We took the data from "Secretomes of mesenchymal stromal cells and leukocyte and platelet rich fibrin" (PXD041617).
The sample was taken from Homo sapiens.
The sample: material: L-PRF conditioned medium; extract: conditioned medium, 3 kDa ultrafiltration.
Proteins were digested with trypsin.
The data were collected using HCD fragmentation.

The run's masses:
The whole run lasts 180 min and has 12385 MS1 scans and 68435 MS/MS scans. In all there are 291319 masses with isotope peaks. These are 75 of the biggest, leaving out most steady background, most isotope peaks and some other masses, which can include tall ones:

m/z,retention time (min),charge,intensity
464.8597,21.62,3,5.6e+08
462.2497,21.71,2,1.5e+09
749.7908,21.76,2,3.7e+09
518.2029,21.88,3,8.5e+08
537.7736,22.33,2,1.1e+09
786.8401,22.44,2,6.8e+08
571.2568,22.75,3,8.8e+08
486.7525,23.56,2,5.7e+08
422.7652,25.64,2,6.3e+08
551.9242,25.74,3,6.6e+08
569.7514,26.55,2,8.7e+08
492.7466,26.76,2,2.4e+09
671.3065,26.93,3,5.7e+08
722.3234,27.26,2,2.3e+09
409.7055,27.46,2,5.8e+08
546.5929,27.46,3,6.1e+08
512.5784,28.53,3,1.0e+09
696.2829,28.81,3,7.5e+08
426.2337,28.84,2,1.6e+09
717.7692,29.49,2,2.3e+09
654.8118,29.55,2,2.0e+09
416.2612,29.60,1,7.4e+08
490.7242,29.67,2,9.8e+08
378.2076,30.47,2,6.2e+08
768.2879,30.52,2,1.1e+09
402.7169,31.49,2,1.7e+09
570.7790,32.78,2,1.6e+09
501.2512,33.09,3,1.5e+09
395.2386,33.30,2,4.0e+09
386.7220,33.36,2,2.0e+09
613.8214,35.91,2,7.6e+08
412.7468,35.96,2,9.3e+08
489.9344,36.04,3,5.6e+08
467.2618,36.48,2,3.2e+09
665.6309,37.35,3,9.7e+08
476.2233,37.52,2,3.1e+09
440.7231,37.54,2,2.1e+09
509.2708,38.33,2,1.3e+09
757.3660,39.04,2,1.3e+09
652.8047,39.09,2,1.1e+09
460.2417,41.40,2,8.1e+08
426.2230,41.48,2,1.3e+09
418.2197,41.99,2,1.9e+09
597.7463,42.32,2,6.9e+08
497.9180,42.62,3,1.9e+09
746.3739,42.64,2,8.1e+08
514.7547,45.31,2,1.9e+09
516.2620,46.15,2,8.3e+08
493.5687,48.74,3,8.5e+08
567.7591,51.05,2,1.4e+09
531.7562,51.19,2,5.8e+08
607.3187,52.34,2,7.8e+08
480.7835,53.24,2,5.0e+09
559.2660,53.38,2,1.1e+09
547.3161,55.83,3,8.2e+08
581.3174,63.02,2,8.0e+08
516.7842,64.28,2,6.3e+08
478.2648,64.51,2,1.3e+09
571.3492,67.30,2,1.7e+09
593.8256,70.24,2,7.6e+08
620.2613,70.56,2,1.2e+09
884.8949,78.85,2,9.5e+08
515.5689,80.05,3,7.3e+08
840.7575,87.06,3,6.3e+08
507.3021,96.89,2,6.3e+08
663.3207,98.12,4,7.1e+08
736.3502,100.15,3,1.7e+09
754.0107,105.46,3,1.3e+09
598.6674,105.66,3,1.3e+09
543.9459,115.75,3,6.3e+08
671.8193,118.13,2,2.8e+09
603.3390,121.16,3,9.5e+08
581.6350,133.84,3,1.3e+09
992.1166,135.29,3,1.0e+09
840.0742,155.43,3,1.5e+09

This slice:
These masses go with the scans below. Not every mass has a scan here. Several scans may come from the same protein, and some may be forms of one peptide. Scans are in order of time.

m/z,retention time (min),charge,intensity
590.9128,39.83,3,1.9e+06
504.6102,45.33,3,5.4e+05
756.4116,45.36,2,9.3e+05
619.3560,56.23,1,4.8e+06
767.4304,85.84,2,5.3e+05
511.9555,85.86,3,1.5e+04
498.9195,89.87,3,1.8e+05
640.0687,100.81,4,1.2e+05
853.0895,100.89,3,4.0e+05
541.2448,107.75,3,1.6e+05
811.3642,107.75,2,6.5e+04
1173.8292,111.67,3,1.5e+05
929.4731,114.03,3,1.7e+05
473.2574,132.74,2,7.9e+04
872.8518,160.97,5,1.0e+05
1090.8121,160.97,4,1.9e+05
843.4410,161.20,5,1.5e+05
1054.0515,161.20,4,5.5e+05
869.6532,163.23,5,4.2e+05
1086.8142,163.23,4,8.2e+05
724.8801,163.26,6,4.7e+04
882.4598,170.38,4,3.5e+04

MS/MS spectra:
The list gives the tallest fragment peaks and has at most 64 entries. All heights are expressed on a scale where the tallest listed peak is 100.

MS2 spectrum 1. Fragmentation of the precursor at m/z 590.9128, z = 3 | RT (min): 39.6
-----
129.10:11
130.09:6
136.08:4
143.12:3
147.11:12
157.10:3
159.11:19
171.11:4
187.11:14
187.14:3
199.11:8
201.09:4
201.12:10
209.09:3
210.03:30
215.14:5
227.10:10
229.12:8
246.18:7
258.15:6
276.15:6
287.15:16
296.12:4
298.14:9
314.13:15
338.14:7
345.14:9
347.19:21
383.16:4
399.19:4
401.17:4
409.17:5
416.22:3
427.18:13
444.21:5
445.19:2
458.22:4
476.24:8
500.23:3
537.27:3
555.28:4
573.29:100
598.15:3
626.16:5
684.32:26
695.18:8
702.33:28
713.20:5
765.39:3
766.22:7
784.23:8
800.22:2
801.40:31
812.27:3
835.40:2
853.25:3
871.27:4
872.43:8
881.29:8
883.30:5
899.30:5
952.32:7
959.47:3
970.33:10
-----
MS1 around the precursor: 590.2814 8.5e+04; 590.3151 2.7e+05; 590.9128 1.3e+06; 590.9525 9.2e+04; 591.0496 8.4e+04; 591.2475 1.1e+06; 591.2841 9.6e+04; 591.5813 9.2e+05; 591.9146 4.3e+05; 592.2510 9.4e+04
Peak labels: no ion series assigned
Top candidate: unassigned

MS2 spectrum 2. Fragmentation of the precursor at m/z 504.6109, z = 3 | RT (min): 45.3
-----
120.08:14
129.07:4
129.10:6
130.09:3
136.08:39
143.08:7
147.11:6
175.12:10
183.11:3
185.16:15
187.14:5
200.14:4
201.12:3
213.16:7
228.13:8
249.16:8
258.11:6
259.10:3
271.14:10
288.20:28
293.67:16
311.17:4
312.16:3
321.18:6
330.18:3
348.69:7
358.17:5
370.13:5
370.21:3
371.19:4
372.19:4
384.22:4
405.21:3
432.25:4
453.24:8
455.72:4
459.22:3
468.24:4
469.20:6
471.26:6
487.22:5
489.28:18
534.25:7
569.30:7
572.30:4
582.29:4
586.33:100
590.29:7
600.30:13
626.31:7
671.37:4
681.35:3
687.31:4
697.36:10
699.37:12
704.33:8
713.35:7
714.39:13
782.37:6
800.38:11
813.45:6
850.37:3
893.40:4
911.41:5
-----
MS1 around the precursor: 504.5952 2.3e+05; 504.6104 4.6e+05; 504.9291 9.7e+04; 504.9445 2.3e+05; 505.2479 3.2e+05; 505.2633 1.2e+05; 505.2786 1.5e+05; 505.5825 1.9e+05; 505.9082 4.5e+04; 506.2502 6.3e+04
Peak labels: 175.12 -> y1+ | 183.11 -> int SL-H2O | 185.16 -> int LV-CO | 200.14 -> int VQ-CO | 201.12 -> int SL | 213.16 -> int LV | 228.13 -> int VQ | 259.10 -> int SGGG | 288.20 -> y2+ | 293.67 -> y6++ | 348.69 -> y7-H2O++ | 432.25 -> y4+ | 489.28 -> y5+ | 569.30 -> y6-NH3+ | 586.33 -> y6+ | 671.37 -> a8+ | 681.35 -> b8-H2O+ | 697.36 -> y7-NH3+ | 699.37 -> b8+ | 714.39 -> y7+ | 813.45 -> y8+
Top candidate: VVESGGGLVQPGGSLR (0.90)
Probable co-eluting peptide: AAQVTIQSSGTFSSK, charge 3, m/z 504.60; its peaks: 143.08 -> b2+ | 147.11 -> y1+ | 271.14 -> b3+ | 321.18 -> y3+ | 370.21 -> b4+ | 468.24 -> y4+ | 471.26 -> b5+ | 626.31 -> y6+ | 713.35 -> y7+ | 800.38 -> y8+

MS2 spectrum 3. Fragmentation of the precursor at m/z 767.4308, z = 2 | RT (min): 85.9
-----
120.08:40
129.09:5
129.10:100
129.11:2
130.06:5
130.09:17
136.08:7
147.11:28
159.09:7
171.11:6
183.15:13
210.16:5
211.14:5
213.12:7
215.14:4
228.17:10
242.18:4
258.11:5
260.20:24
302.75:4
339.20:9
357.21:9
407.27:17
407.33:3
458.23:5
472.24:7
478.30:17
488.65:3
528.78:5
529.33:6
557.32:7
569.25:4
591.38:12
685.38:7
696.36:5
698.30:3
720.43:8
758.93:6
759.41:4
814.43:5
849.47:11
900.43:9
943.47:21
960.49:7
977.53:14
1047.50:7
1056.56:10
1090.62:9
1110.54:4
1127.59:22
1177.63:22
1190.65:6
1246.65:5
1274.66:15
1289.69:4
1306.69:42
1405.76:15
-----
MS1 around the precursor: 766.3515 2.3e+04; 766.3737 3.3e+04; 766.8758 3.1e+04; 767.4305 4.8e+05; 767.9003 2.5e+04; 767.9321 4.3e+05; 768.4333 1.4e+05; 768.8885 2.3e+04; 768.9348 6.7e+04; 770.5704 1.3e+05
Peak labels: 120.08 -> imm(F) | 129.10 -> y1-H2O+ | 130.09 -> y1-NH3+ | 147.11 -> y1+ | 210.16 -> b2-H2O+ | 211.14 -> b2-NH3+ | 228.17 -> b2+ | 242.18 -> y2-H2O+ | 258.11 -> int QE | 260.20 -> y2+ | 339.20 -> b3-H2O+ | 357.21 -> b3+ | 407.27 -> y3+ | 458.23 -> int ESLQ | 472.24 -> b8++ | 478.30 -> y4+ | 528.78 -> b9++ | 529.33 -> a5+ | 557.32 -> b5+ | 591.38 -> y5+ | 685.38 -> b6+ | 720.43 -> y6+ | 758.93 -> precursor-NH3++ | 814.43 -> b7+ | 849.47 -> y7+ | 943.47 -> b8+ | 960.49 -> y8-NH3+ | 977.53 -> y8+ | 1056.56 -> b9+ | 1090.62 -> y9+ | 1127.59 -> b10+ | 1177.63 -> y10+ | 1274.66 -> b11+ | 1306.69 -> y11+ | 1405.76 -> y12+
Top candidate: KVESLQEEIAFLK (0.99)
Protein: Vimentin (VIM, P08670)

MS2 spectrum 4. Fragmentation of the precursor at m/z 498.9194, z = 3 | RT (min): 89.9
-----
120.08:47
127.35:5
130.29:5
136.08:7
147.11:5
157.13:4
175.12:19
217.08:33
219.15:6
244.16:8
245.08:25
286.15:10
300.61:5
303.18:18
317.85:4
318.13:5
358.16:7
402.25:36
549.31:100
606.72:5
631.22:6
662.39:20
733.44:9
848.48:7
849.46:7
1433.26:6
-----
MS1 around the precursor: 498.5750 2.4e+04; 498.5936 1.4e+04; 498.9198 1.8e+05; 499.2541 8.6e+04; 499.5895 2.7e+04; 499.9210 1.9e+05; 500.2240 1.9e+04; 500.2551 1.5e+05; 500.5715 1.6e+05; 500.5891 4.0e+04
Peak labels: 120.08 -> imm(F) | 175.12 -> y1+ | 217.08 -> a2+ | 245.08 -> b2+ | 286.15 -> y2-NH3+ | 303.18 -> y2+ | 358.16 -> b3+ | 402.25 -> y3+ | 549.31 -> y4+ | 662.39 -> y5+ | 733.44 -> y6+
Top candidate: DEISTTDAIFVQR (0.99)
Protein: Plasminogen activator inhibitor 1 (SERPINE1, P05121)

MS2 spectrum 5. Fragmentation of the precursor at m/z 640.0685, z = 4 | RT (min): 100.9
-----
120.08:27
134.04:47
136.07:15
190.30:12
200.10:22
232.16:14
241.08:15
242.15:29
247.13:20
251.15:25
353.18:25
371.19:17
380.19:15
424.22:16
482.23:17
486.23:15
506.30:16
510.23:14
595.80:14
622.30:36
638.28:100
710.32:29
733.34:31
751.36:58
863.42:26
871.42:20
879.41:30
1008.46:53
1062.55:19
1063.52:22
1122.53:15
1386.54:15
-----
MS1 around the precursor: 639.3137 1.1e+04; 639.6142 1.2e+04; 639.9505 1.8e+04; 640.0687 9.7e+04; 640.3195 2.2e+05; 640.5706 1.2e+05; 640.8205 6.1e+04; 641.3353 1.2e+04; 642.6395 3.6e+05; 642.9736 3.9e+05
Peak labels: 134.04 -> y1+ | 200.10 -> int QA | 242.15 -> int IQ | 247.13 -> y2+ | 251.15 -> b2+ | 353.18 -> int EIQ-H2O | 371.19 -> int EIQ | 380.19 -> b3+ | 638.28 -> b5+ | 751.36 -> b6+ | 1008.46 -> b8+
Top candidate: LHEEEIQELQAQIQEQHVQID (0.90)
Protein: Vimentin (VIM, P08670)

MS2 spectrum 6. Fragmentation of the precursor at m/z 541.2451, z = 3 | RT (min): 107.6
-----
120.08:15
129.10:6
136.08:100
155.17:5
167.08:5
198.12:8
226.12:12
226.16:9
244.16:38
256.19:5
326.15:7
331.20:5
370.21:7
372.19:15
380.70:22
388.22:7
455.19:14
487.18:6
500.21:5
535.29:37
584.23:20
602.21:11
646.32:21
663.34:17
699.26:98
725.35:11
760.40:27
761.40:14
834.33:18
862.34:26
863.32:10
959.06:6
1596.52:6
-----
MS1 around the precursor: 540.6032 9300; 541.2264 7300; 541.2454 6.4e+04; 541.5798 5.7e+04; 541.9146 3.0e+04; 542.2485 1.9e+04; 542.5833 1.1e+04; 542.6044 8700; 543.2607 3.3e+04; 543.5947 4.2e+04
Peak labels: 120.08 -> imm(F) | 129.10 -> y1-H2O+ | 136.08 -> imm(Y) | 198.12 -> int PQ-CO | 226.12 -> int PQ | 226.16 -> y2-H2O+ | 244.16 -> y2+ | 326.15 -> b3+ | 331.20 -> y3+ | 370.21 -> y4-H2O+ | 372.19 -> y7-NH3++ | 380.70 -> y7++ | 388.22 -> y4+ | 455.19 -> b4+ | 487.18 -> int PMEE | 535.29 -> y5+ | 584.23 -> b5+ | 602.21 -> int PMEED | 646.32 -> y6-NH3+ | 663.34 -> y6+ | 699.26 -> b6+ | 760.40 -> y7+ | 834.33 -> a7+ | 862.34 -> b7+
Top candidate: PPMEEDYPQFGSPK (0.99)
Protein: Alpha-2-antiplasmin (SERPINF2, P08697)

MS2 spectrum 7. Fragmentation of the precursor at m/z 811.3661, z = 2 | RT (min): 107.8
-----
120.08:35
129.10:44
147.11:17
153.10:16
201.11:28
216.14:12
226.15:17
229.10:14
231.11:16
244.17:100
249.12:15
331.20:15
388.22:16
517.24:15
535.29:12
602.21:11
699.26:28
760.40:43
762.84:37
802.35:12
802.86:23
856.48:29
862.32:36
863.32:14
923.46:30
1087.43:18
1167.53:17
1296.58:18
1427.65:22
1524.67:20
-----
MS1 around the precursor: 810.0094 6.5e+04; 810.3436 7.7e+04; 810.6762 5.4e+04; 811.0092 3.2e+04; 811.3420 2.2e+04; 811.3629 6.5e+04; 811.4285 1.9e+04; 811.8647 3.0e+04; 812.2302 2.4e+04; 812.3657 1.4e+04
The same neutral mass as scan 6, in a different charge state and at about the same time. Shared peaks include scan 6's b6+, b7+, y2+, y3+, y4+, y5+ and y7+.
Peak labels: 120.08 -> imm(F) | 129.10 -> y1-H2O+ | 147.11 -> y1+ | 201.11 -> int PM-CO | 226.15 -> y2-H2O+ | 229.10 -> int PM | 244.17 -> y2+ | 331.20 -> y3+ | 388.22 -> y4+ | 517.24 -> int PQFGS | 535.29 -> y5+ | 602.21 -> int PMEED | 699.26 -> b6+ | 760.40 -> y7+ | 762.84 -> y13++ | 802.35 -> precursor-H2O++ | 802.86 -> precursor-NH3++ | 862.32 -> b7+ | 923.46 -> y8+ | 1087.43 -> b9+ | 1167.53 -> y10+ | 1296.58 -> y11+ | 1524.67 -> y13+
Top candidate: PPMEEDYPQFGSPK (0.99)
Protein: Alpha-2-antiplasmin (SERPINF2, P08697)

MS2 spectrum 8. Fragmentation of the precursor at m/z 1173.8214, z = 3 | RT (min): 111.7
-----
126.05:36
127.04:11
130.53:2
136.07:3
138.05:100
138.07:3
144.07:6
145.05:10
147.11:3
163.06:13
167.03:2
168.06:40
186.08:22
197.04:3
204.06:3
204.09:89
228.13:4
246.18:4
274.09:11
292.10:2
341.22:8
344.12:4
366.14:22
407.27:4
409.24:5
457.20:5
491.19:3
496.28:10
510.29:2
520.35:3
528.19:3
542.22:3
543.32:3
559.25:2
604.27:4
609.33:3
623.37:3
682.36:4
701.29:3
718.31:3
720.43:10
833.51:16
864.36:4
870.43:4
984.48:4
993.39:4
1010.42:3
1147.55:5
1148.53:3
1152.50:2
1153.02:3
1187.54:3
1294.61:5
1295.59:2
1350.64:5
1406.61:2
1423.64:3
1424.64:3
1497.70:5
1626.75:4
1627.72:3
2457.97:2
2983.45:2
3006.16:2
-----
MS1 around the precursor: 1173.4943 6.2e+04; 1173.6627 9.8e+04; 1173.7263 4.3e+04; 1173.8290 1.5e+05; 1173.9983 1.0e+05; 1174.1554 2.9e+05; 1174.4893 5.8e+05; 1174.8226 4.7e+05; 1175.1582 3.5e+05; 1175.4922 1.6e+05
Peak labels: no ion series assigned
Top candidate: no confident match

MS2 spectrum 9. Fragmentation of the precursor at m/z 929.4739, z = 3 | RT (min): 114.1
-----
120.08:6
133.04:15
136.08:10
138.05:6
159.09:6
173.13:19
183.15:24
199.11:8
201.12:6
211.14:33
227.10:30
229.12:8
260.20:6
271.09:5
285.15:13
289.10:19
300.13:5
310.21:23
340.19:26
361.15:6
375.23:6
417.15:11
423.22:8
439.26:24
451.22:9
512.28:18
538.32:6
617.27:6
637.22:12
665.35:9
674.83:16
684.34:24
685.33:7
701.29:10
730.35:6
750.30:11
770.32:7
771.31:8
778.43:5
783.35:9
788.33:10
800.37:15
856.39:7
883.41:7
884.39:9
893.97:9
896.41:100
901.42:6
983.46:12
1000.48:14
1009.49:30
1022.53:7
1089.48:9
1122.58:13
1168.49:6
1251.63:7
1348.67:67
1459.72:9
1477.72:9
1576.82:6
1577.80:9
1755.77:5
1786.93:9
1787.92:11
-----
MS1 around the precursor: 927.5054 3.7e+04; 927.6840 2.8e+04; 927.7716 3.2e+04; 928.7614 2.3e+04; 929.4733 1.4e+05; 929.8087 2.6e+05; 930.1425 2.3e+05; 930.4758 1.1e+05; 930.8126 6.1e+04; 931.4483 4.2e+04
Peak labels: 133.04 -> imm(C(cam)) | 173.13 -> a2+ | 183.15 -> int PI-CO | 199.11 -> int EP-CO | 201.12 -> b2+ | 211.14 -> int PI | 227.10 -> int EP | 229.12 -> int VE | 260.20 -> y2+ | 285.15 -> int NGI | 289.10 -> int C[Carbamidomethyl]Q | 310.21 -> int IVP | 340.19 -> int PEI | 361.15 -> b3+ | 375.23 -> y3+ | 417.15 -> int C[Carbamidomethyl]QQ | 439.26 -> int PIVE | 512.28 -> y4+ | 617.27 -> b5+ | 637.22 -> int PDGDHD | 665.35 -> int PIVEPE | 674.83 -> y12++ | 684.34 -> y6+ | 730.35 -> y13-H2O++ | 770.32 -> b7-H2O+ | 771.31 -> b7-NH3+ | 788.33 -> b7+ | 883.41 -> b8-H2O+ | 884.39 -> b8-NH3+ | 893.97 -> y16++ | 896.41 -> y8+ | 901.42 -> b8+ | 983.46 -> b9-NH3+ | 1000.48 -> b9+ | 1009.49 -> y9+ | 1122.58 -> y10+ | 1251.63 -> y11+ | 1348.67 -> y12+ | 1459.72 -> y13-H2O+ | 1477.72 -> y13+ | 1786.93 -> y16+
Top candidate: SIC[Carbamidomethyl]QQNGIVPIVEPEILPDGDHDLK (0.99)
Protein: Fructose-bisphosphate aldolase A (ALDOA, P04075) (or a close relative)

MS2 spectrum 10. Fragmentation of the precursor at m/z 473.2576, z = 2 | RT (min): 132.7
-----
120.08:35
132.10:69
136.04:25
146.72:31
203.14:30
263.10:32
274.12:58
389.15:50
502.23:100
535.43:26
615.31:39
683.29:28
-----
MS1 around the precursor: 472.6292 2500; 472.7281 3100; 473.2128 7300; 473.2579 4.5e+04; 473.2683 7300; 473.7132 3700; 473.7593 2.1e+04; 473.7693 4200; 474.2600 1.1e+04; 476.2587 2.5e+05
Peak labels: 132.10 -> y1+ | 203.14 -> y2+ | 274.12 -> b2+ | 389.15 -> int C[Carbamidomethyl]LD | 502.23 -> b4+ | 615.31 -> b5+
Top candidate: IC[Carbamidomethyl]LDLQAL (0.99)
Protein: Platelet factor 4 variant (PF4V1, P10720)

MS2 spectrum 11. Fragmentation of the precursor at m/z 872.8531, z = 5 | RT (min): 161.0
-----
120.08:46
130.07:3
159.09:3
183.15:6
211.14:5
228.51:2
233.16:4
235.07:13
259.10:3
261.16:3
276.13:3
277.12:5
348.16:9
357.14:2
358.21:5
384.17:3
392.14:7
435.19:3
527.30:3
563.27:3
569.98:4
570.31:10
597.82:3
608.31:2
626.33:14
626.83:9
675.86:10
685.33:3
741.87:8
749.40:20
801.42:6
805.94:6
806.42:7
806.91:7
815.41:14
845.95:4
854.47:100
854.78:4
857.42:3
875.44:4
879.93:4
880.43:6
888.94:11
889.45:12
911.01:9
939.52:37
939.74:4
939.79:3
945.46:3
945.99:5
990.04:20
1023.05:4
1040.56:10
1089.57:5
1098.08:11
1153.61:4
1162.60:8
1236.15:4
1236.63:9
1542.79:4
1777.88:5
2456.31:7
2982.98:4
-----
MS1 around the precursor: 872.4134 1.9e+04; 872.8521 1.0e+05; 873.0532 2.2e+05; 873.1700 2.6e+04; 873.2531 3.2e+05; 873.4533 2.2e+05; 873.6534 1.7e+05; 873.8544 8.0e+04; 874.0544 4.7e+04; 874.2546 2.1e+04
Peak labels: 120.08 -> imm(F) | 183.15 -> int LP-CO | 211.14 -> int LP | 233.16 -> int FL-CO | 235.07 -> b2+ | 259.10 -> int FE-H2O | 261.16 -> int FL | 277.12 -> int FE | 348.16 -> b3+ | 358.21 -> int PFL | 392.14 -> int FED | 435.19 -> b4+ | 527.30 -> y5+ | 563.27 -> b10++ | 569.98 -> y16+++ | 597.82 -> y11++ | 626.33 -> y12++ | 675.86 -> y13++ | 685.33 -> b12++ | 741.87 -> b13++ | 749.40 -> y14++ | 805.94 -> y15++ | 815.41 -> b14++ | 845.95 -> y16-NH3++ | 854.47 -> y16++ | 879.93 -> b15-H2O++ | 880.43 -> b15-NH3++ | 888.94 -> b15++ | 911.01 -> y17++ | 939.52 -> y18++ | 990.04 -> y19++ | 1040.56 -> y20++ | 1089.57 -> y21-NH3++ | 1098.08 -> y21++ | 1153.61 -> y22-H2O++ | 1162.60 -> y22++ | 1236.15 -> y23++
Top candidate: M[Oxidation]SLSSFSVNRPFLFFIFEDTTGLPLFVGSVRNPNPSAPR (0.99)
Protein: Alpha-2-antiplasmin (SERPINF2, P08697)

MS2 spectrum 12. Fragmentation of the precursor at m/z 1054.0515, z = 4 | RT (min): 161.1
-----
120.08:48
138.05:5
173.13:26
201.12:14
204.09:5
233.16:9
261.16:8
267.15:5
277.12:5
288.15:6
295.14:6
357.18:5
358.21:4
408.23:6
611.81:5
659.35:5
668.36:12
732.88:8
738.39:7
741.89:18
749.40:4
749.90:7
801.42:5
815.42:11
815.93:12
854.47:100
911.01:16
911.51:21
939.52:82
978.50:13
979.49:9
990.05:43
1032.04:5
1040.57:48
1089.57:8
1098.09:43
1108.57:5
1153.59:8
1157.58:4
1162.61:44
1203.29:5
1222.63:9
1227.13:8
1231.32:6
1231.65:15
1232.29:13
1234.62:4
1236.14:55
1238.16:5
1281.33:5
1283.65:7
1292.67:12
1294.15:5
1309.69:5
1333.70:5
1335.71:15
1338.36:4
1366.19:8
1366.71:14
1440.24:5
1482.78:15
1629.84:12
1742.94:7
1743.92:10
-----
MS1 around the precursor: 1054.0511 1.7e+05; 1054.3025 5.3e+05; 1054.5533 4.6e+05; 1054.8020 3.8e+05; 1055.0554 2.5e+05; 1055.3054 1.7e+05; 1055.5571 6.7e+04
Relative to scan 11, this peptide measures about 147.05 Da lighter. Recurring here: that scan's y16++, y17++, y18++, y19++, y20++, y21++, y22++ and y23++. Shifted by that mass, divided by the ion's charge: that scan's b12++ to 611.81 (b11++ here), b14++ to 741.89 (b13++ here), b15++ to 815.42 (b14++ here).
Peak labels: 120.08 -> imm(F) | 173.13 -> a2+ | 201.12 -> b2+ | 233.16 -> int FL-CO | 261.16 -> int FL | 267.15 -> int FF-CO | 277.12 -> int FE | 288.15 -> b3+ | 295.14 -> int FF | 357.18 -> b4-H2O+ | 358.21 -> int PFL | 408.23 -> int FLF | 611.81 -> b11++ | 659.35 -> b12-H2O++ | 668.36 -> b12++ | 732.88 -> b13-H2O++ | 738.39 -> y7+ | 741.89 -> b13++ | 749.40 -> y14++ | 749.90 -> y14++ isotope | 815.42 -> b14++ | 854.47 -> y16++ | 911.01 -> y17++ | 911.51 -> y17++ isotope | 939.52 -> y18++ | 978.50 -> b9+ | 990.05 -> y19++ | 1032.04 -> y20-NH3++ | 1040.57 -> y20++ | 1089.57 -> y10-H2O+ | 1098.09 -> y21++ | 1153.59 -> y22-H2O++ | 1162.61 -> y22++ | 1222.63 -> b11+ | 1227.13 -> y23-H2O++ | 1231.32 -> y33+++ | 1231.65 -> y33+++ isotope | 1234.62 -> y12-NH3+ | 1236.14 -> y23++ | 1283.65 -> y24-H2O++ | 1292.67 -> y24++ | 1333.70 -> y13-NH3+ | 1335.71 -> b12+ | 1338.36 -> y36+++ | 1366.19 -> y25++ | 1482.78 -> b13+ | 1629.84 -> b14+ | 1742.94 -> b15+
Top candidate: SLSSFSVNRPFLFFIFEDTTGLPLFVGSVRNPNPSAPR (0.90)
Protein: Alpha-2-antiplasmin (SERPINF2, P08697)

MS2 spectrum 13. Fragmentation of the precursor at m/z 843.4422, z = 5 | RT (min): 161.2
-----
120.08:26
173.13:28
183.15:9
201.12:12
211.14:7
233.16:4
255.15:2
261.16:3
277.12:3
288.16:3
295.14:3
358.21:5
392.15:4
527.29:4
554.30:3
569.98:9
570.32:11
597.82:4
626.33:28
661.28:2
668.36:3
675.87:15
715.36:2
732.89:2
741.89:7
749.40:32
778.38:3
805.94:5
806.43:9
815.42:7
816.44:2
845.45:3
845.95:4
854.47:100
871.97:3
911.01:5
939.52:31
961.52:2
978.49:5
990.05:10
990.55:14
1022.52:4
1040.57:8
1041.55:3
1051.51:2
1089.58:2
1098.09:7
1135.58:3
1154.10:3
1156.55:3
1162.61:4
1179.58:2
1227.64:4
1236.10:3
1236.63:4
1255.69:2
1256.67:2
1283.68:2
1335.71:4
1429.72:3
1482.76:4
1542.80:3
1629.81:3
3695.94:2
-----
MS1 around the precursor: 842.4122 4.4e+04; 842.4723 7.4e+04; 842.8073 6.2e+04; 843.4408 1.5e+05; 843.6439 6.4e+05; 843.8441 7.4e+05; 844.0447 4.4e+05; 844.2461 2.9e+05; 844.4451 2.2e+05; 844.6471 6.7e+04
Same neutral mass as scan 12, in a different charge state and at about the same time. The peaks in common include scan 12's y14++, y16++, y17++, y18++, y19++, y20++, y21++ and y22++.
Peak labels: 120.08 -> imm(F) | 173.13 -> a2+ | 183.15 -> int LP-CO | 201.12 -> b2+ | 211.14 -> int LP | 233.16 -> int FL-CO | 255.15 -> y2-NH3+ | 261.16 -> int FL | 277.12 -> int FE | 288.16 -> b3+ | 295.14 -> int FF | 358.21 -> int PFL | 392.15 -> int FED | 527.29 -> y5+ | 554.30 -> y10++ | 569.98 -> y16+++ | 570.32 -> y16+++ isotope | 597.82 -> y11++ | 626.33 -> y12++ | 668.36 -> b12++ | 675.87 -> y13++ | 732.89 -> b13-H2O++ | 741.89 -> b13++ | 749.40 -> y14++ | 805.94 -> y15++ | 806.43 -> b14-H2O++ | 815.42 -> b14++ | 845.45 -> y16-H2O++ | 845.95 -> y16-NH3++ | 854.47 -> y16++ | 871.97 -> b15++ | 911.01 -> y17++ | 939.52 -> y18++ | 978.49 -> b9+ | 990.05 -> y19++ | 990.55 -> y19++ isotope | 1040.57 -> y20++ | 1089.58 -> y10-H2O+ | 1098.09 -> y21++ | 1154.10 -> y22-NH3++ | 1162.61 -> y22++ | 1227.64 -> y23-NH3++ | 1283.68 -> y24-H2O++ | 1335.71 -> b12+ | 1482.76 -> b13+
Top candidate: SLSSFSVNRPFLFFIFEDTTGLPLFVGSVRNPNPSAPR (0.99)
Protein: Alpha-2-antiplasmin (SERPINF2, P08697)

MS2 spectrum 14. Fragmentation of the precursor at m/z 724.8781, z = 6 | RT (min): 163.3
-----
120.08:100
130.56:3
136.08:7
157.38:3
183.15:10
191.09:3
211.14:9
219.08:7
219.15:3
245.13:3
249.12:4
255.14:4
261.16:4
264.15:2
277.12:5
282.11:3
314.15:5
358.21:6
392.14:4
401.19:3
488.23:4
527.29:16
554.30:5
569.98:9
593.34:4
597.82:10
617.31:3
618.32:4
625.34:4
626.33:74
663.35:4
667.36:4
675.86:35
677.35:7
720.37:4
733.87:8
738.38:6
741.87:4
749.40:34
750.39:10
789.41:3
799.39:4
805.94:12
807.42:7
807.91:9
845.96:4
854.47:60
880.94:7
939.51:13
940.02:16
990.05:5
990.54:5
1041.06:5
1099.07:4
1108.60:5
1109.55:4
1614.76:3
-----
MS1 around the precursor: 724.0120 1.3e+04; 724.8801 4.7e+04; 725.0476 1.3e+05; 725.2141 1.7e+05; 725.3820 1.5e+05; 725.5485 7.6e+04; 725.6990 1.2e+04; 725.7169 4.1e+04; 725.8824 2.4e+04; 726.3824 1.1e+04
Relative to scan 11, the neutral mass is about 16.00 Da lighter. The peaks in common include that scan's y12++, y13++, y14++, y15++, y16++, y16+++, y18++ and y19++. Shifted by that mass, divided by the ion's charge: scan 11's b13++ to 733.87, b14++ to 807.42, b15++ to 880.94.
Peak labels: 120.08 -> imm(F) | 183.15 -> int LP-CO | 191.09 -> a2+ | 211.14 -> int LP | 219.08 -> b2+ | 245.13 -> int PF | 249.12 -> int FE-CO | 255.14 -> y2-NH3+ | 261.16 -> int FL | 264.15 -> y5++ | 277.12 -> int FE | 314.15 -> b3-H2O+ | 358.21 -> int PFL | 392.14 -> int FED | 401.19 -> b4-H2O+ | 527.29 -> y5+ | 554.30 -> y10++ | 569.98 -> y16+++ | 597.82 -> y11++ | 626.33 -> y12++ | 667.36 -> y13-NH3++ | 675.86 -> y13++ | 720.37 -> y7-H2O+ | 733.87 -> b13++ | 738.38 -> y7+ | 749.40 -> y14++ | 805.94 -> y15++ | 807.42 -> b14++ | 845.96 -> y16-NH3++ | 854.47 -> y16++ | 880.94 -> b15++ | 939.51 -> y18++ | 990.05 -> y19++ | 1109.55 -> b10+
Top candidate: MSLSSFSVNRPFLFFIFEDTTGLPLFVGSVRNPNPSAPR (0.90)
Protein: Alpha-2-antiplasmin (SERPINF2, P08697)

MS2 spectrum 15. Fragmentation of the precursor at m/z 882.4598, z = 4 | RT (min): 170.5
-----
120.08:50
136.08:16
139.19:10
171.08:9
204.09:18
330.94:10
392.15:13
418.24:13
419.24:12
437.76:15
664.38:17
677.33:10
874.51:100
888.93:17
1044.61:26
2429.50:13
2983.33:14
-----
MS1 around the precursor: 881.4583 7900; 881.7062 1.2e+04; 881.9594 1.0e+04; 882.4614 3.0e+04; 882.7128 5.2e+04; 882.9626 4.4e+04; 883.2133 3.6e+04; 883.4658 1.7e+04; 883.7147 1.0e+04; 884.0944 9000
Peak labels: 120.08 -> imm(F) | 171.08 -> b2-CH4SO+ | 418.24 -> y4+ | 437.76 -> y8++ | 664.38 -> y6+ | 874.51 -> y8+ | 888.93 -> b15++ | 1044.61 -> y10+
Top candidate: M[Oxidation]SLSSFSVNRPFLFFIFEDTTGLPLFVGSVR (0.60)
Protein: Alpha-2-antiplasmin (SERPINF2, P08697), if the peptide is right

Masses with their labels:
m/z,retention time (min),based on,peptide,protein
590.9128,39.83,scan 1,unlabelled,-
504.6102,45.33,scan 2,VVESGGGLVQPGGSLR,-
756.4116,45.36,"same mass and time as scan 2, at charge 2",VVESGGGLVQPGGSLR,-
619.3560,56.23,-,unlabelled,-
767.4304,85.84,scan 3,KVESLQEEIAFLK,VIM
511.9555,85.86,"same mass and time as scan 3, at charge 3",KVESLQEEIAFLK,VIM
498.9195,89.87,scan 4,DEISTTDAIFVQR,SERPINE1
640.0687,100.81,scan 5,LHEEEIQELQAQIQEQHVQID,VIM
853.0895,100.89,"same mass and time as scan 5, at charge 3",LHEEEIQELQAQIQEQHVQID,VIM
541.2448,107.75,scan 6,PPMEEDYPQFGSPK,SERPINF2
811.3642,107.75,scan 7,PPMEEDYPQFGSPK,SERPINF2
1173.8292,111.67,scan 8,unlabelled,-
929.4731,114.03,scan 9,SIC[Carbamidomethyl]QQNGIVPIVEPEILPDGDHDLK,ALDOA (or a close relative)
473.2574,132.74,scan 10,IC[Carbamidomethyl]LDLQAL,PF4V1
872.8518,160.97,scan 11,M[Oxidation]SLSSFSVNRPFLFFIFEDTTGLPLFVGSVRNPNPSAPR,SERPINF2
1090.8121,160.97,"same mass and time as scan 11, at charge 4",M[Oxidation]SLSSFSVNRPFLFFIFEDTTGLPLFVGSVRNPNPSAPR,SERPINF2
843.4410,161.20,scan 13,SLSSFSVNRPFLFFIFEDTTGLPLFVGSVRNPNPSAPR,SERPINF2
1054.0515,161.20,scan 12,SLSSFSVNRPFLFFIFEDTTGLPLFVGSVRNPNPSAPR,SERPINF2
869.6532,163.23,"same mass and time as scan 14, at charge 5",MSLSSFSVNRPFLFFIFEDTTGLPLFVGSVRNPNPSAPR,SERPINF2
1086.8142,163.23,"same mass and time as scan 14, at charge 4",MSLSSFSVNRPFLFFIFEDTTGLPLFVGSVRNPNPSAPR,SERPINF2
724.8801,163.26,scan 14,MSLSSFSVNRPFLFFIFEDTTGLPLFVGSVRNPNPSAPR,SERPINF2
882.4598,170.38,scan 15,M[Oxidation]SLSSFSVNRPFLFFIFEDTTGLPLFVGSVR (uncertain),"SERPINF2, if the peptide is right"

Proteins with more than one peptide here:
- Scans 3 and 5: 2 peptides of Vimentin (VIM, P08670). These scans cover residues 223-235 and 237-257 of its 466 residues.
- Scans 6, 7, 11, 12, 13 and 14: 3 peptides of Alpha-2-antiplasmin (SERPINF2, P08697). These scans cover residues 404-442 and 478-491 of its 491 residues. Scan 15 may belong here too.